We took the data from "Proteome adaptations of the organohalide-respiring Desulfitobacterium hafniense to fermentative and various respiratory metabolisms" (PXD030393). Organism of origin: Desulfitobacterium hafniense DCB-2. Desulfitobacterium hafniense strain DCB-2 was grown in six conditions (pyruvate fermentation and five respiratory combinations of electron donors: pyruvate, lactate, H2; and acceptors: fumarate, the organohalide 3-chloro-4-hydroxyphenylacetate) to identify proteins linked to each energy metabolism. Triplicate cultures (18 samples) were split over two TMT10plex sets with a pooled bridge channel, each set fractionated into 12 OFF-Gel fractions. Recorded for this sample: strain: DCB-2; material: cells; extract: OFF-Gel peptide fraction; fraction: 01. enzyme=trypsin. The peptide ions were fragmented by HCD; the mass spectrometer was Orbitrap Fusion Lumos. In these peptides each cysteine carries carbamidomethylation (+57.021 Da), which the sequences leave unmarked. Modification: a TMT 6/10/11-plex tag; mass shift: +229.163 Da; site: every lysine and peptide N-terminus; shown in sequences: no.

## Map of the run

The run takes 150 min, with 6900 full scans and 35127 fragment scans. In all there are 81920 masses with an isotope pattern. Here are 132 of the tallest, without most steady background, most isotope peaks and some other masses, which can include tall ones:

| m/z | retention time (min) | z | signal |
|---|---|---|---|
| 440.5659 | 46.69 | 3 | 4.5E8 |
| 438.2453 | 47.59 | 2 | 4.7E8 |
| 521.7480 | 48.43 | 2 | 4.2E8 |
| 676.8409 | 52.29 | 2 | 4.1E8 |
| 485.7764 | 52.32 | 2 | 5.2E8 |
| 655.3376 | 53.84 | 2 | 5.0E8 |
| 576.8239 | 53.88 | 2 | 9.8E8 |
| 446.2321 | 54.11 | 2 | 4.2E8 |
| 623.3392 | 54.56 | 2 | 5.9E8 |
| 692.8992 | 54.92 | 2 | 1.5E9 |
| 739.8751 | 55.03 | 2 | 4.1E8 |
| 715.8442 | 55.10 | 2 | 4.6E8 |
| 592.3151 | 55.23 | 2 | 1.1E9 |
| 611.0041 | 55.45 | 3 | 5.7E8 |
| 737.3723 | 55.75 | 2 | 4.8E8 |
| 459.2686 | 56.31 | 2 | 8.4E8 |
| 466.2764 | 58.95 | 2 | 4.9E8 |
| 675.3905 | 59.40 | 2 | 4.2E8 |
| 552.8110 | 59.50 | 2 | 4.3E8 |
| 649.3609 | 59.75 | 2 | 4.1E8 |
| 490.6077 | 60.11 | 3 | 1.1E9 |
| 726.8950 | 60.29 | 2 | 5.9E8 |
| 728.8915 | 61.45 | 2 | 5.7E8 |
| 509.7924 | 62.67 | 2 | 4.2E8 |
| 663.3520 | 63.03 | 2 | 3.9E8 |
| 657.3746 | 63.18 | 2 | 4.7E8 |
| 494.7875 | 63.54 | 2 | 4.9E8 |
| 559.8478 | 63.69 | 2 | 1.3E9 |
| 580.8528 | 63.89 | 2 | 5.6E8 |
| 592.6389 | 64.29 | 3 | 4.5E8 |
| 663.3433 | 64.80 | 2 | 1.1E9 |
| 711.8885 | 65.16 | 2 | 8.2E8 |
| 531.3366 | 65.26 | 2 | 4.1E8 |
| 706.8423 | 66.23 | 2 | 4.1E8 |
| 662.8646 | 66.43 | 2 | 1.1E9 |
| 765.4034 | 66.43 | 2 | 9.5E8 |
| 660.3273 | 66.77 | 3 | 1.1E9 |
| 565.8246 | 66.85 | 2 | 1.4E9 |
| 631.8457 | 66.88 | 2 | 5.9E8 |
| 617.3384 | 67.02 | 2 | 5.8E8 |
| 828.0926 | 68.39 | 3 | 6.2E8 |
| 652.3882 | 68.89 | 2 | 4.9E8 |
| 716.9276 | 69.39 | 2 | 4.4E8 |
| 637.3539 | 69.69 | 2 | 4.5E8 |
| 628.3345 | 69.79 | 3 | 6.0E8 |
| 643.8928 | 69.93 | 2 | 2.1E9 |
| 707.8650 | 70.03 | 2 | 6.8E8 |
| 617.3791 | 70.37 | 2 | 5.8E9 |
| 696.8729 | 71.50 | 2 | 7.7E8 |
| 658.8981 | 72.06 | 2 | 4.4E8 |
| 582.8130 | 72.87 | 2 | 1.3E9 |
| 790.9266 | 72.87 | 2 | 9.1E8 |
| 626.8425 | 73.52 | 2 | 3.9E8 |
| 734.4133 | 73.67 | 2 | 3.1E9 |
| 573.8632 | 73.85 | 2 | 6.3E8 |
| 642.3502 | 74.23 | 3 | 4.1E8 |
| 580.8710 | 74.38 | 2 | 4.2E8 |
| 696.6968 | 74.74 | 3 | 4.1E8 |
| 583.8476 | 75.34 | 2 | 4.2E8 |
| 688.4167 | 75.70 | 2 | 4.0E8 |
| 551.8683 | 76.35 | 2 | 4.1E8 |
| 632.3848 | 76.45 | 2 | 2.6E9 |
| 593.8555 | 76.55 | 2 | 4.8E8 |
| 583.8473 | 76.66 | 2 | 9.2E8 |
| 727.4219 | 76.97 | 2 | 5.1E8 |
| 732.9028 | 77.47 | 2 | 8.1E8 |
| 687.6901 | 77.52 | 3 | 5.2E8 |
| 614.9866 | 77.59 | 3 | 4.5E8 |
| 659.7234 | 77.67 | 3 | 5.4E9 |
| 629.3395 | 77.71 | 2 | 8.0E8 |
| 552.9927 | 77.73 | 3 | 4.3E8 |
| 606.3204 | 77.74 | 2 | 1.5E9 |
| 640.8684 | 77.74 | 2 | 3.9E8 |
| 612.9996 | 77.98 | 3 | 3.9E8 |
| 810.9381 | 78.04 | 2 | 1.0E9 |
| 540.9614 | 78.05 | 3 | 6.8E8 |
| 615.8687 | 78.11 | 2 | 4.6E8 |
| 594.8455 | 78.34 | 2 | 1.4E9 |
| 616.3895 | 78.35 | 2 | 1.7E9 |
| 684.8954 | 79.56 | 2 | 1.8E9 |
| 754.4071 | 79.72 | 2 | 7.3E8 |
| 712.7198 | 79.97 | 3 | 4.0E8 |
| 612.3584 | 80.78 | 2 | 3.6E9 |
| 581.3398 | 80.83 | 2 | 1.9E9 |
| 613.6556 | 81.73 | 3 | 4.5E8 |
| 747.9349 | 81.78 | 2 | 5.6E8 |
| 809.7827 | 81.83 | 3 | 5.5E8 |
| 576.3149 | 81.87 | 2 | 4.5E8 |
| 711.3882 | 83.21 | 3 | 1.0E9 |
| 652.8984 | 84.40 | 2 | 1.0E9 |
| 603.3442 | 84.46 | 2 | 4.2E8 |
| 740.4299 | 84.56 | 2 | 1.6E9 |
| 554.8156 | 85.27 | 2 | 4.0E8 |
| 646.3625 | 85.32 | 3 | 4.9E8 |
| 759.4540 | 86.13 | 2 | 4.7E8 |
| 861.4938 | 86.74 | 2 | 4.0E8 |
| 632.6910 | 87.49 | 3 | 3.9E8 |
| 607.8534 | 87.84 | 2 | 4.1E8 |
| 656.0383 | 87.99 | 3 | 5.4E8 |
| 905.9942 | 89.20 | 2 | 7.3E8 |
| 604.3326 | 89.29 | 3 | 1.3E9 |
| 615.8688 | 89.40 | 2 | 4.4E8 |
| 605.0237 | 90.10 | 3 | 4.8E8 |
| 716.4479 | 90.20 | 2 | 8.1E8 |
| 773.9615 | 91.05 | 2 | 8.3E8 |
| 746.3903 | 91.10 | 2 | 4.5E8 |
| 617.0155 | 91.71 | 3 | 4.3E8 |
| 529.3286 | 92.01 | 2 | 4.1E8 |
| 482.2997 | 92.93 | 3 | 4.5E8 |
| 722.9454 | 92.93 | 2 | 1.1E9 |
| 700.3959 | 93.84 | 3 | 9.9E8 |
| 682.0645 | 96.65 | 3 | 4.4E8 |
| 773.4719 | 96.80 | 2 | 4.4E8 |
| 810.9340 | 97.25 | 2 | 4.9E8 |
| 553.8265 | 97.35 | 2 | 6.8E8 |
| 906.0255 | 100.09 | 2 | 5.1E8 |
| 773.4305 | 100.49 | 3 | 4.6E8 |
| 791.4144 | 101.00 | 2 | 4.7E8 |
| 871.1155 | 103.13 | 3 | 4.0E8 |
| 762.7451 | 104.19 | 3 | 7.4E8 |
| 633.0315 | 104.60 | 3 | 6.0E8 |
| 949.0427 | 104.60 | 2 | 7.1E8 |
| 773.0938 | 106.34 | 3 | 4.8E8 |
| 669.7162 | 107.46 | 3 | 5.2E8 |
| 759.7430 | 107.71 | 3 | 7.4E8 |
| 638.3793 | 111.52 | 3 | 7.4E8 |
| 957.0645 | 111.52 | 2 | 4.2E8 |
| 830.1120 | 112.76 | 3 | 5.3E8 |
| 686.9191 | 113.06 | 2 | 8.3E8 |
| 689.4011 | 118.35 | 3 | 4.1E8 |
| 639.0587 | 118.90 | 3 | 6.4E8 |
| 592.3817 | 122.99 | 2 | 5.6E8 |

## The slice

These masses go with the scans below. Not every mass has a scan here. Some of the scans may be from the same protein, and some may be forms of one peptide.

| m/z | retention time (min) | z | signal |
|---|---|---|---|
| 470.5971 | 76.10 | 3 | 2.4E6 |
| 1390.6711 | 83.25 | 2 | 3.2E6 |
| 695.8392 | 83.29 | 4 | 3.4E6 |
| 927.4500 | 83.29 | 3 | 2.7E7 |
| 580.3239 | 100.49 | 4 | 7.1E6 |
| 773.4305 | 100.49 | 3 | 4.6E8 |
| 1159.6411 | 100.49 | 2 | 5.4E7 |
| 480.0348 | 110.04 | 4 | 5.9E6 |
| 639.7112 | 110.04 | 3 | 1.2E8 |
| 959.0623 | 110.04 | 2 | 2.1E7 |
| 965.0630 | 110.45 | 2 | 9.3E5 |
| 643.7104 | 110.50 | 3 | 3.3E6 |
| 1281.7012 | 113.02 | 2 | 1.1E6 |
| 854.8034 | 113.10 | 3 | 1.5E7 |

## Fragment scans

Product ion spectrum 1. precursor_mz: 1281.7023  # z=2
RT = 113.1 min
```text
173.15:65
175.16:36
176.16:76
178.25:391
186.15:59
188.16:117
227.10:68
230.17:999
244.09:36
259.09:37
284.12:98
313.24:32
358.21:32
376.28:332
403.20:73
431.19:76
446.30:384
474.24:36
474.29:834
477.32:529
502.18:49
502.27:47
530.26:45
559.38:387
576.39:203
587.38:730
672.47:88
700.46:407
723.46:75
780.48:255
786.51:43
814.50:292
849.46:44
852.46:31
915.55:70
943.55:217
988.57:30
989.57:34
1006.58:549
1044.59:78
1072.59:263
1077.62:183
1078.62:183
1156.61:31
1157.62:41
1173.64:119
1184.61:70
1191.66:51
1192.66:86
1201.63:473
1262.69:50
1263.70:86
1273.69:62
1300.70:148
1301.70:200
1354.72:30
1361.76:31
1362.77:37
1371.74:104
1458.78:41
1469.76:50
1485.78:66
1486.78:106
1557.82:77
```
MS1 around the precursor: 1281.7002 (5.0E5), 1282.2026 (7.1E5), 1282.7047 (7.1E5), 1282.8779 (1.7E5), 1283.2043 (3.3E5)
Peak identities:
- 227.10: int(PE)
- 230.17: intact tag
- 244.09: int(NE)
- 259.09: int(EE)
- 284.12: int(PEG)
- 376.28: y1
- 431.19: int(PEGF)
- 446.30: a2
- 474.29: b2
- 477.32: y2
- 502.18: int(NEEE)
- 530.26: int(PEGFV)
- 559.38: a3
- 576.39: y3
- 587.38: b3
- 672.47: a4
- 700.46: b4
- 723.46: y4
- 780.48: y5
- 786.51: a5
- 814.50: b5
- 915.55: a6
- 943.55: b6
- 988.57: y7-H2O
- 989.57: y7-H2O M+1
- 1006.58: y7
- 1044.59: a7
- 1072.59: b7
- 1077.62: y8
- 1078.62: y8 M+1
- 1173.64: y9-H2O
- 1184.61: b8-NH3
- 1191.66: y9
- 1201.63: b8
- 1262.69: y10
- 1300.70: b9
- 1301.70: b9 M+1
- 1354.72: b10-NH3
- 1361.76: y11
- 1362.77: y11 M+1
- 1371.74: b10
- 1485.78: b11
- 1486.78: b11 M+1
Interpretation: PFLLNEEEVANAPEGFVTK
Match confidence: firm

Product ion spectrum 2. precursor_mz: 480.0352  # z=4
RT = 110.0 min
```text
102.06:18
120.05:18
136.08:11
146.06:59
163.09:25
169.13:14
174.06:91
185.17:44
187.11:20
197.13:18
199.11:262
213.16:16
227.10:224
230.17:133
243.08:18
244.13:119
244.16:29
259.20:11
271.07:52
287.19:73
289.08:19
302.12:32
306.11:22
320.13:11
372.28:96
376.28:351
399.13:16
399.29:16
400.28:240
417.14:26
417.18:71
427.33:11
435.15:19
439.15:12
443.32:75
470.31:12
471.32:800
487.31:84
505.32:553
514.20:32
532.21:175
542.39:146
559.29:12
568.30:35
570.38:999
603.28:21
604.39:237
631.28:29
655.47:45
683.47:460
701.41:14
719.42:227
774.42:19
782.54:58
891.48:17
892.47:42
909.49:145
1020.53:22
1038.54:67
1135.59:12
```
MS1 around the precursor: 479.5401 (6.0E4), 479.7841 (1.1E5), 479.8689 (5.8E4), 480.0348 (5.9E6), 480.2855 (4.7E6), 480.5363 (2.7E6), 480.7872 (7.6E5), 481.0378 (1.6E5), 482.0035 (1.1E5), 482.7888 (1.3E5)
Peak identities:
- 102.06: E immonium
- 169.13: int(VP-CO)
- 185.17: int(VI-CO)
- 197.13: int(VP)
- 199.11: int(PE-CO)
- 213.16: int(VI)
- 227.10: int(PE)
- 230.17: intact tag
- 244.16: y2-H2O^2+
- 259.20: a1
- 287.19: b1
- 302.12: int(EW[+3.9949]-H2O)
- 306.11: int(W[+3.9949]D)
- 320.13: int(EW[+3.9949])
- 372.28: a2
- 376.28: y1
- 400.28: b2
- 417.14: int(EW[+3.9949]D-H2O)
- 417.18: int(PEW[+3.9949])
- 435.15: int(EW[+3.9949]D)
- 443.32: a3
- 471.32: b3
- 487.31: y2-H2O
- 505.32: y2
- 532.21: int(PEW[+3.9949]D)
- 542.39: a4
- 559.29: y7-H2O^2+
- 568.30: y7^2+
- 570.38: b4
- 604.39: y3
- 631.28: int(PEW[+3.9949]DV)
- 655.47: a5
- 683.47: b5
- 701.41: y4-H2O
- 719.42: y4
- 782.54: b6
- 891.48: y5-H2O
- 892.47: y5-NH3
- 909.49: y5
- 1020.53: y6-H2O
- 1038.54: y6
- 1135.59: y7
Interpretation: GIAVIVPEW[+3.9949]DVEK
Match confidence: good

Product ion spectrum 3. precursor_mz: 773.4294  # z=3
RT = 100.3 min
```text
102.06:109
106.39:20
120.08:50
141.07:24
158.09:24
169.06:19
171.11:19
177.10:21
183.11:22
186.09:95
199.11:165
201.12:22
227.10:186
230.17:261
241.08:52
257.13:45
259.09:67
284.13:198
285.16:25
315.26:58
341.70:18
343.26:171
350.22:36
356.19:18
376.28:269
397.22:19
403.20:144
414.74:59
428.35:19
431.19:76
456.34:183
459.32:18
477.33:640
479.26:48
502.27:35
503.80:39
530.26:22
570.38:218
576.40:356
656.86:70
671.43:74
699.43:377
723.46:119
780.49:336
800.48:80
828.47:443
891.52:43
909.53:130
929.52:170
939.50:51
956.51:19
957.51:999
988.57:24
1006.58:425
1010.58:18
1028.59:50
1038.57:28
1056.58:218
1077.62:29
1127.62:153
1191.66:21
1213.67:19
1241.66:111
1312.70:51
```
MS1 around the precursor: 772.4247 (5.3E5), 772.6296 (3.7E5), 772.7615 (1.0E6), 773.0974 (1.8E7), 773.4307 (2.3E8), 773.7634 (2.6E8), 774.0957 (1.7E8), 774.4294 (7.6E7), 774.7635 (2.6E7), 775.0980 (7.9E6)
Against scan 1, the neutral mass is about 244.12 Da lighter. Shared peaks include that scan's y1, y2, y3, y4, y5, y7, y8 and y9. Shifted by that mass: that scan's b3 to 343.26 (b1 here), b4 to 456.34 (b2 here), b5 to 570.38 (b3 here), b6 to 699.43 (b4 here), b7 to 828.47 (b5 here).
Peak identities:
- 102.06: E immonium
- 120.08: F immonium
- 158.09: int(AN-CO)
- 171.11: int(VA)
- 183.11: int(VT-H2O)
- 186.09: int(AN)
- 199.11: int(PE-CO)
- 201.12: int(VT)
- 227.10: int(PE)
- 230.17: intact tag
- 241.08: int(EE-H2O)
- 257.13: int(ANA)
- 259.09: int(EE)
- 284.13: int(PEG)
- 285.16: int(VAN)
- 315.26: a1
- 343.26: b1
- 356.19: int(VANA)
- 376.28: y1
- 428.35: a2
- 431.19: int(PEGF)
- 456.34: b2
- 459.32: y2-H2O
- 477.33: y2
- 503.80: y7^2+
- 530.26: int(PEGFV)
- 570.38: b3
- 576.40: y3
- 671.43: a4
- 699.43: b4
- 723.46: y4
- 780.49: y5
- 800.48: a5
- 828.47: b5
- 891.52: y6-H2O
- 909.53: y6
- 929.52: a6
- 939.50: b6-H2O
- 957.51: b6
- 988.57: y7-H2O
- 1006.58: y7
- 1028.59: a7
- 1038.57: b7-H2O
- 1056.58: b7
- 1077.62: y8
- 1127.62: b8
- 1191.66: y9
- 1213.67: a9
- 1241.66: b9
- 1312.70: b10
Interpretation: LLNEEEVANAPEGFVTK
Match confidence: firm

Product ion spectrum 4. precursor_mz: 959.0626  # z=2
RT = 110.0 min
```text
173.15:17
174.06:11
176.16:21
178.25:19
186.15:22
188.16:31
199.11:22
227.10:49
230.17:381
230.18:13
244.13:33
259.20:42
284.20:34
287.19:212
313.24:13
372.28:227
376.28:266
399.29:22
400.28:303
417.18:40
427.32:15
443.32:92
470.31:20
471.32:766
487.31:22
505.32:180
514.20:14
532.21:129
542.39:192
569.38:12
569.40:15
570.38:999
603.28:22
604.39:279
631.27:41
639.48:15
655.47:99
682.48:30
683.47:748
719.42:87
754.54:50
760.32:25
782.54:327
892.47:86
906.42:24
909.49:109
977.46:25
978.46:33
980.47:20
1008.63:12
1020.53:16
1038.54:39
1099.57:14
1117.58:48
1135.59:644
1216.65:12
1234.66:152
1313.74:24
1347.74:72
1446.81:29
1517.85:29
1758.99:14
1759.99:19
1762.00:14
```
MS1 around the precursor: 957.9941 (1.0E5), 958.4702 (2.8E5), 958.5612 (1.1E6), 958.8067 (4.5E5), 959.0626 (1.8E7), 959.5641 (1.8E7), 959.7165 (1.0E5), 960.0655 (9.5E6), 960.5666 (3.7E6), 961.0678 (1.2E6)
The same neutral mass as scan 2, in a different charge state and at about the same time. The peaks in common include that scan's b6, y1, y2, y3, y4, y5, y6 and y7.
Peak identities:
- 199.11: int(PE-CO)
- 227.10: int(PE)
- 230.17: intact tag
- 259.20: a1
- 284.20: int(IAV)
- 287.19: b1
- 372.28: a2
- 376.28: y1
- 400.28: b2
- 417.18: int(PEW[+3.9949])
- 443.32: a3
- 471.32: b3
- 487.31: y2-H2O
- 505.32: y2
- 532.21: int(PEW[+3.9949]D)
- 542.39: a4
- 570.38: b4
- 604.39: y3
- 631.27: int(PEW[+3.9949]DV)
- 655.47: a5
- 683.47: b5
- 719.42: y4
- 754.54: a6
- 760.32: int(PEW[+3.9949]DVE)
- 782.54: b6
- 892.47: y5-NH3
- 909.49: y5
- 1008.63: b8
- 1020.53: y6-H2O
- 1038.54: y6
- 1117.58: y7-H2O
- 1135.59: y7
- 1216.65: y8-H2O
- 1234.66: y8
- 1313.74: b10
- 1347.74: y9
- 1446.81: y10
- 1517.85: y11
Interpretation: GIAVIVPEW[+3.9949]DVEK
Match confidence: good

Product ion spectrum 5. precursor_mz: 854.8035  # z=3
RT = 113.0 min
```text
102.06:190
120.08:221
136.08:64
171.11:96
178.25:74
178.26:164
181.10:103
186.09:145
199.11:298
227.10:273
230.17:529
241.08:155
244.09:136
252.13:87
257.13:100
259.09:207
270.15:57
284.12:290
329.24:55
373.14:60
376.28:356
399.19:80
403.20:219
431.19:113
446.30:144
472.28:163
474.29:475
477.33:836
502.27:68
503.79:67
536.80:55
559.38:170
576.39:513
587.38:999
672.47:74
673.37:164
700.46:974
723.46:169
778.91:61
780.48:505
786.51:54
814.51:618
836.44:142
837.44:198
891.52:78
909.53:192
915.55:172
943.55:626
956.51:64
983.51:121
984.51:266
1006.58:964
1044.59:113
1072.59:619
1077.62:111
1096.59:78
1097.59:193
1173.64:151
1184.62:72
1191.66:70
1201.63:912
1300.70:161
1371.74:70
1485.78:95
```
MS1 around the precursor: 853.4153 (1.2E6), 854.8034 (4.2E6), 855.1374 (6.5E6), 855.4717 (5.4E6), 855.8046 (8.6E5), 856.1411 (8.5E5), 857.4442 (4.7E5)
Same neutral mass as scan 1, in a different charge state and at about the same time. The peaks in common include that scan's y1, y2, y3, y4, y5, y7, y8 and y9.
Peak identities:
- 102.06: E immonium
- 120.08: F immonium
- 171.11: int(VA)
- 186.09: int(AN)
- 199.11: int(PE-CO)
- 227.10: int(PE)
- 230.17: intact tag
- 241.08: int(EE-H2O)
- 244.09: int(NE)
- 257.13: int(ANA)
- 259.09: int(EE)
- 284.12: int(PEG)
- 373.14: int(NEE)
- 376.28: y1
- 431.19: int(PEGF)
- 446.30: a2
- 474.29: b2
- 477.33: y2
- 503.79: y7^2+
- 559.38: a3
- 576.39: y3
- 587.38: b3
- 672.47: a4
- 700.46: b4
- 723.46: y4
- 780.48: y5
- 786.51: a5
- 814.51: b5
- 891.52: y6-H2O
- 909.53: y6
- 915.55: a6
- 943.55: b6
- 1006.58: y7
- 1044.59: a7
- 1072.59: b7
- 1077.62: y8
- 1173.64: a8
- 1184.62: b8-NH3
- 1191.66: y9
- 1201.63: b8
- 1300.70: b9
- 1371.74: b10
- 1485.78: b11
Interpretation: PFLLNEEEVANAPEGFVTK
Match confidence: firm

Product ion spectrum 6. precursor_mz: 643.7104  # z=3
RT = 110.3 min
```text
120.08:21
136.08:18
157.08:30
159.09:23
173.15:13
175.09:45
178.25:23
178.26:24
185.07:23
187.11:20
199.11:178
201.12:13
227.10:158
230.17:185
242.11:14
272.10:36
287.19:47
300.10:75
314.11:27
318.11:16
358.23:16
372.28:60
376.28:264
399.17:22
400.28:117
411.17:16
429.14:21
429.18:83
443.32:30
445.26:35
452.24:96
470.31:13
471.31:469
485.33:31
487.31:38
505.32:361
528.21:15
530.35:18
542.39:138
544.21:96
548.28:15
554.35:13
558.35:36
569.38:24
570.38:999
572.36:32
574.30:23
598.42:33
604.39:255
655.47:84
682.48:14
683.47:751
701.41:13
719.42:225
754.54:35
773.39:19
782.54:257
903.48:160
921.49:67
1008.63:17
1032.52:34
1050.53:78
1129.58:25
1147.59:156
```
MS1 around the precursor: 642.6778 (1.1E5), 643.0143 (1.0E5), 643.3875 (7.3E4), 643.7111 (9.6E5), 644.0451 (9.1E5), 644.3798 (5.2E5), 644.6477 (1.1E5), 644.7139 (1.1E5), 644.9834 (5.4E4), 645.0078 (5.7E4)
Compared with scan 2, this peptide measures about 12.00 Da heavier. Shared peaks include scan 2's b3, b4, b5, b6, y1, y2, y3 and y4. Shifted by that mass, divided by the ion's charge: that scan's y5 to 921.49, y6 to 1050.53, y7 to 1147.59, y7^2+ to 574.30.
Peak identities:
- 159.09: W immonium
- 199.11: int(PE-CO)
- 227.10: int(PE)
- 230.17: intact tag
- 287.19: b1
- 318.11: int(W[+15.9949]D)
- 372.28: a2
- 376.28: y1
- 400.28: b2
- 411.17: int(PEW[+15.9949]-H2O)
- 429.18: int(PEW[+15.9949])
- 443.32: a3
- 452.24: y5-H2O^2+
- 471.31: b3
- 487.31: y2-H2O
- 505.32: y2
- 542.39: a4
- 544.21: int(PEW[+15.9949]D)
- 570.38: b4
- 574.30: y7^2+
- 604.39: y3
- 655.47: a5
- 683.47: b5
- 701.41: y4-H2O
- 719.42: y4
- 754.54: a6
- 782.54: b6
- 903.48: y5-H2O
- 921.49: y5
- 1008.63: b8
- 1032.52: y6-H2O
- 1050.53: y6
- 1129.58: y7-H2O
- 1147.59: y7
Interpretation: GIAVIVPEW[+15.9949]DVEK
Match confidence: good

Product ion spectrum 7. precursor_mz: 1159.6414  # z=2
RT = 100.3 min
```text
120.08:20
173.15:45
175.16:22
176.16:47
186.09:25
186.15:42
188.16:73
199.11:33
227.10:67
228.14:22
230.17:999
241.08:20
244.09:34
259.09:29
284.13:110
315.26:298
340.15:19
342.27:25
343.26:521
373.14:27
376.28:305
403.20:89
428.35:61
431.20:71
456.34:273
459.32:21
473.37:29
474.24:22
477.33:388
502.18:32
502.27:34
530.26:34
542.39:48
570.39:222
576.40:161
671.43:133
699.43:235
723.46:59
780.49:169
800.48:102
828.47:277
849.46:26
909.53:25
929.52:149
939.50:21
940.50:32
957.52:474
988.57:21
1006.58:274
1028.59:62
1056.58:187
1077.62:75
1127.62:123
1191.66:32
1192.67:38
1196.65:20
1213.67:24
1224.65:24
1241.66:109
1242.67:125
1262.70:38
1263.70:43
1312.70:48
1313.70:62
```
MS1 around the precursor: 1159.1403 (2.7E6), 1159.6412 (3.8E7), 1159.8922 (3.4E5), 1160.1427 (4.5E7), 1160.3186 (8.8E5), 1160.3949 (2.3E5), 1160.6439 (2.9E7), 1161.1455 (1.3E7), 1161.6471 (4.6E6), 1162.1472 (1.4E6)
The same neutral mass as scan 3, at another charge and at about the same time. Recurring here: that scan's y2, y3, y4, y5, y6, y7, y8 and y9.
Peak identities:
- 120.08: F immonium
- 186.09: int(AN)
- 199.11: int(PE-CO)
- 227.10: int(PE)
- 228.14: int(LN)
- 230.17: intact tag
- 241.08: int(EE-H2O)
- 244.09: int(NE)
- 259.09: int(EE)
- 284.13: int(PEG)
- 315.26: a1
- 343.26: b1
- 373.14: int(NEE)
- 376.28: y1
- 428.35: a2
- 431.20: int(PEGF)
- 456.34: b2
- 459.32: y2-H2O
- 477.33: y2
- 502.18: int(NEEE)
- 530.26: int(PEGFV)
- 542.39: a3
- 570.39: b3
- 576.40: y3
- 671.43: a4
- 699.43: b4
- 723.46: y4
- 780.49: y5
- 800.48: a5
- 828.47: b5
- 909.53: y6
- 929.52: a6
- 939.50: b6-H2O
- 940.50: b6-NH3
- 957.52: b6
- 988.57: y7-H2O
- 1006.58: y7
- 1028.59: a7
- 1056.58: b7
- 1077.62: y8
- 1127.62: b8
- 1191.66: y9
- 1192.67: y9 M+1
- 1213.67: a9
- 1224.65: b9-NH3
- 1241.66: b9
- 1242.67: b9 M+1
- 1262.70: y10
- 1263.70: y10 M+1
- 1312.70: b10
- 1313.70: b10 M+1
Interpretation: LLNEEEVANAPEGFVTK
Match confidence: firm

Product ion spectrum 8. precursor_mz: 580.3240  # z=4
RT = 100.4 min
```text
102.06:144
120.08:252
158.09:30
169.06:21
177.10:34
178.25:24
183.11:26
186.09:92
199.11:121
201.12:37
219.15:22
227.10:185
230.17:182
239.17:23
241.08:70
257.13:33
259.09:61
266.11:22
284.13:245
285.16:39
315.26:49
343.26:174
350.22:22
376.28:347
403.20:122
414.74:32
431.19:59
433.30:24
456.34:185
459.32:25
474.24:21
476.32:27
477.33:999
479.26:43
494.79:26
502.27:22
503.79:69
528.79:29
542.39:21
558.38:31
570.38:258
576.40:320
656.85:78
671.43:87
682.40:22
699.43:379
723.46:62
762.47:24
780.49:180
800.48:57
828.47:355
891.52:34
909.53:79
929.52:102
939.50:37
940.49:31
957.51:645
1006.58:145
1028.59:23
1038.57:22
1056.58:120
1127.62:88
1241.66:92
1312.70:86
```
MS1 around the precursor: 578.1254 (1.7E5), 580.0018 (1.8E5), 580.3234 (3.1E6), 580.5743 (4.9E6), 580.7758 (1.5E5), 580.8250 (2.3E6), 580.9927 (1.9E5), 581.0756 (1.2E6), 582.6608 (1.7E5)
The same neutral mass as scan 3, in a different charge state and at about the same time. Shared peaks include scan 3's y1, y2, y3, y4, y5, y6, y7 and y7^2+.
Peak identities:
- 102.06: E immonium
- 120.08: F immonium
- 158.09: int(AN-CO)
- 183.11: int(VT-H2O)
- 186.09: int(AN)
- 199.11: int(PE-CO)
- 201.12: int(VT)
- 227.10: int(PE)
- 230.17: intact tag
- 239.17: y2^2+
- 241.08: int(EE-H2O)
- 257.13: int(ANA)
- 259.09: int(EE)
- 266.11: int(PEG-H2O)
- 284.13: int(PEG)
- 285.16: int(VAN)
- 315.26: a1
- 343.26: b1
- 376.28: y1
- 431.19: int(PEGF)
- 456.34: b2
- 459.32: y2-H2O
- 477.33: y2
- 494.79: y7-H2O^2+
- 503.79: y7^2+
- 542.39: a3
- 558.38: y3-H2O
- 570.38: b3
- 576.40: y3
- 671.43: a4
- 682.40: b4-NH3
- 699.43: b4
- 723.46: y4
- 762.47: y5-H2O
- 780.49: y5
- 800.48: a5
- 828.47: b5
- 891.52: y6-H2O
- 909.53: y6
- 929.52: a6
- 939.50: b6-H2O
- 940.49: b6-NH3
- 957.51: b6
- 1006.58: y7
- 1028.59: a7
- 1038.57: b7-H2O
- 1056.58: b7
- 1127.62: b8
- 1241.66: b9
- 1312.70: b10
Interpretation: LLNEEEVANAPEGFVTK
Match confidence: firm

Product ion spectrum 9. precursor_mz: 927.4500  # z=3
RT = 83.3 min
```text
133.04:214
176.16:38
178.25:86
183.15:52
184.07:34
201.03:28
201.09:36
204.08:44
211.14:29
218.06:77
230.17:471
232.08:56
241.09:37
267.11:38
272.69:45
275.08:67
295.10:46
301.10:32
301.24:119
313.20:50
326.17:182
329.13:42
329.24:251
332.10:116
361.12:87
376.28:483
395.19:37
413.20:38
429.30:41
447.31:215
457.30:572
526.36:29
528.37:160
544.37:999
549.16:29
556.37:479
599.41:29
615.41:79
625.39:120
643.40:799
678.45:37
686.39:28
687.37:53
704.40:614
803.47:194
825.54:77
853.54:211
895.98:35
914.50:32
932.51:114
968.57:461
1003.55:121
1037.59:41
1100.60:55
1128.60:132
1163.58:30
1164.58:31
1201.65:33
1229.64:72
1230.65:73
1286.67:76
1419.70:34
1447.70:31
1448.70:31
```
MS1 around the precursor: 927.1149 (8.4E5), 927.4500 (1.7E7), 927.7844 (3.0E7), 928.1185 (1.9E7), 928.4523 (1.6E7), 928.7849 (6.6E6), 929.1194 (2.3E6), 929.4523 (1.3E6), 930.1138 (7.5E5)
Peak identities:
- 133.04: C(cam) immonium
- 183.15: int(PL-CO)
- 201.09: int(AE)
- 204.08: int(CA-CO)
- 211.14: int(PL)
- 218.06: int(GC)
- 230.17: intact tag
- 232.08: int(CA)
- 272.69: y3^2+
- 275.08: int(NC)
- 301.24: a1
- 326.17: int(PLD)
- 329.13: int(CPA)
- 329.24: b1
- 332.10: int(CGN)
- 361.12: int(CAE)
- 376.28: y1
- 413.20: int(SPLD)
- 429.30: a2
- 447.31: y2
- 457.30: b2
- 526.36: y3-H2O
- 528.37: a3
- 544.37: y3
- 556.37: b3
- 615.41: a4
- 625.39: b4-H2O
- 643.40: b4
- 686.39: y4-H2O
- 687.37: y4-NH3
- 704.40: y4
- 803.47: y5
- 825.54: a6
- 853.54: b6
- 914.50: y6-H2O
- 932.51: y6
- 968.57: b7
- 1003.55: y7
- 1100.60: a8
- 1128.60: b8
- 1163.58: y8
- 1164.58: y8 M+1
- 1201.65: a9
- 1229.64: b9
- 1230.65: b9 M+1
- 1286.67: b10
Interpretation: VQVSPLDCTGCGNCAEVCPAK
Match confidence: firm

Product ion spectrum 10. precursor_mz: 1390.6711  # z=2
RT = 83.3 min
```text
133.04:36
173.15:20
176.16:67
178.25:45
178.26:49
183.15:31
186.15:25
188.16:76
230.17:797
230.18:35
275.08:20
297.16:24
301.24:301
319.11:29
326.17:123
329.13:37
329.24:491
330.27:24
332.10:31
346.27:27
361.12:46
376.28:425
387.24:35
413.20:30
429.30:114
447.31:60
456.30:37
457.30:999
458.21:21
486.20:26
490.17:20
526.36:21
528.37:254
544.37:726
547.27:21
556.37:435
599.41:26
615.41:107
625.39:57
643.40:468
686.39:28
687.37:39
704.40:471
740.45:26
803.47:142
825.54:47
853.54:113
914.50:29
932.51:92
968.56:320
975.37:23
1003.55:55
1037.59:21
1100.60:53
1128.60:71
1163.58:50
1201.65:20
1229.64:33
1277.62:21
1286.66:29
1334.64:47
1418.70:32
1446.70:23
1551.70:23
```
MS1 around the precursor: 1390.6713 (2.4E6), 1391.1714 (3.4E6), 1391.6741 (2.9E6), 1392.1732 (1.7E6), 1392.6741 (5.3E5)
Same neutral mass as scan 9, in a different charge state and at about the same time. Recurring here: scan 9's y1, y2, y3, y4, y5, y6, y7 and y8.
Peak identities:
- 133.04: C(cam) immonium
- 230.17: intact tag
- 275.08: int(NC)
- 301.24: a1
- 319.11: int(CTG)
- 326.17: int(PLD)
- 329.13: int(CPA)
- 329.24: b1
- 332.10: int(CGN)
- 361.12: int(CAE)
- 376.28: y1
- 413.20: int(SPLD)
- 429.30: a2
- 447.31: y2
- 457.30: b2
- 486.20: int(PLDC)
- 526.36: y3-H2O
- 528.37: a3
- 544.37: y3
- 556.37: b3
- 615.41: a4
- 625.39: b4-H2O
- 643.40: b4
- 686.39: y4-H2O
- 687.37: y4-NH3
- 704.40: y4
- 740.45: b5
- 803.47: y5
- 825.54: a6
- 853.54: b6
- 914.50: y6-H2O
- 932.51: y6
- 968.56: b7
- 1003.55: y7
- 1100.60: a8
- 1128.60: b8
- 1163.58: y8
- 1201.65: a9
- 1229.64: b9
- 1277.62: y9
- 1286.66: b10
- 1334.64: y10
- 1418.70: a11
- 1446.70: b11
- 1551.70: y12
Interpretation: VQVSPLDCTGCGNCAEVCPAK
Match confidence: firm

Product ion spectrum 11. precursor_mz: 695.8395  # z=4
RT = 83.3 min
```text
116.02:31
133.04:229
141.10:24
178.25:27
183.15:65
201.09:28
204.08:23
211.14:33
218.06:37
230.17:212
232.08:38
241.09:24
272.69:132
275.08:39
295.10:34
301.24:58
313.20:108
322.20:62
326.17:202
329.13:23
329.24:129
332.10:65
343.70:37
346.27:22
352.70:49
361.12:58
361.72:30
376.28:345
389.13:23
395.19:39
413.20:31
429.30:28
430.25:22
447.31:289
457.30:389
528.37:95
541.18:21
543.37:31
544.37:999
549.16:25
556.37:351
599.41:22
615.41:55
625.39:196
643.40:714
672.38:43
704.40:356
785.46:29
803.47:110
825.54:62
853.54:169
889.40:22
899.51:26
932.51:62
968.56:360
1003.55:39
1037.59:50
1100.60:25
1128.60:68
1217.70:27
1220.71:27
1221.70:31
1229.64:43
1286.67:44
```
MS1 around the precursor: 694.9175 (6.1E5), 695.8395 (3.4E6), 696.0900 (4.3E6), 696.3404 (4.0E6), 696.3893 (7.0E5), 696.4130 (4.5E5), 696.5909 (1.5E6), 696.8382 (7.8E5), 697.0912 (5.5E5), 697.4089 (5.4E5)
The same neutral mass as scan 9, in a different charge state and at about the same time. Shared peaks include scan 9's y1, y2, y3, y3^2+, y4, y5, y6 and y7.
Peak identities:
- 133.04: C(cam) immonium
- 183.15: int(PL-CO)
- 201.09: int(AE)
- 204.08: int(CA-CO)
- 211.14: int(PL)
- 218.06: int(GC)
- 230.17: intact tag
- 232.08: int(CA)
- 272.69: y3^2+
- 275.08: int(NC)
- 301.24: a1
- 326.17: int(PLD)
- 329.13: int(CPA)
- 329.24: b1
- 332.10: int(CGN)
- 352.70: y4^2+
- 361.12: int(CAE)
- 376.28: y1
- 389.13: int(GCGN)
- 413.20: int(SPLD)
- 429.30: a2
- 447.31: y2
- 457.30: b2
- 528.37: a3
- 544.37: y3
- 556.37: b3
- 615.41: a4
- 625.39: b4-H2O
- 643.40: b4
- 704.40: y4
- 803.47: y5
- 825.54: a6
- 853.54: b6
- 932.51: y6
- 968.56: b7
- 1003.55: y7
- 1100.60: a8
- 1128.60: b8
- 1229.64: b9
- 1286.67: b10
Interpretation: VQVSPLDCTGCGNCAEVCPAK
Match confidence: firm

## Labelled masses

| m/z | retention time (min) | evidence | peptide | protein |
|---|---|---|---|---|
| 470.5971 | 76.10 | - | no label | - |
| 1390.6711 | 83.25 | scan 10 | VQVSPLDCTGCGNCAEVCPAK | Pyruvate:ferredoxin oxidoreductase (B8FY18) |
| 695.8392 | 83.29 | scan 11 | VQVSPLDCTGCGNCAEVCPAK | Pyruvate:ferredoxin oxidoreductase (B8FY18) |
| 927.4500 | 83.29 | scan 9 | VQVSPLDCTGCGNCAEVCPAK | Pyruvate:ferredoxin oxidoreductase (B8FY18) |
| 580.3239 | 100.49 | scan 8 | LLNEEEVANAPEGFVTK | Pyruvate:ferredoxin oxidoreductase (B8FY18) |
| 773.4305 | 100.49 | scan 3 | LLNEEEVANAPEGFVTK | Pyruvate:ferredoxin oxidoreductase (B8FY18) |
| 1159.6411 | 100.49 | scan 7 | LLNEEEVANAPEGFVTK | Pyruvate:ferredoxin oxidoreductase (B8FY18) |
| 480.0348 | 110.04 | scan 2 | GIAVIVPEW[+3.9949]DVEK | Pyruvate:ferredoxin oxidoreductase (B8FY18) |
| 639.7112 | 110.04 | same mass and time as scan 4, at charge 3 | GIAVIVPEW[+3.9949]DVEK | Pyruvate:ferredoxin oxidoreductase (B8FY18) |
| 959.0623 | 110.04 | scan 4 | GIAVIVPEW[+3.9949]DVEK | Pyruvate:ferredoxin oxidoreductase (B8FY18) |
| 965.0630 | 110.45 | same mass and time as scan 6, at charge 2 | GIAVIVPEW[+15.9949]DVEK | Pyruvate:ferredoxin oxidoreductase (B8FY18) |
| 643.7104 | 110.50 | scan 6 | GIAVIVPEW[+15.9949]DVEK | Pyruvate:ferredoxin oxidoreductase (B8FY18) |
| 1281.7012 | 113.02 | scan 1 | PFLLNEEEVANAPEGFVTK | Pyruvate:ferredoxin oxidoreductase (B8FY18) |
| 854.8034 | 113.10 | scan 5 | PFLLNEEEVANAPEGFVTK | Pyruvate:ferredoxin oxidoreductase (B8FY18) |

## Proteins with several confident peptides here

- Scans 1, 2, 3, 4, 5, 6, 7, 8, 9, 10 and 11: 4 peptides of Pyruvate:ferredoxin oxidoreductase (Dhaf_0054, B8FY18). These scans cover residues 678-690, 708-726 and 740-760 of its 1176 residues.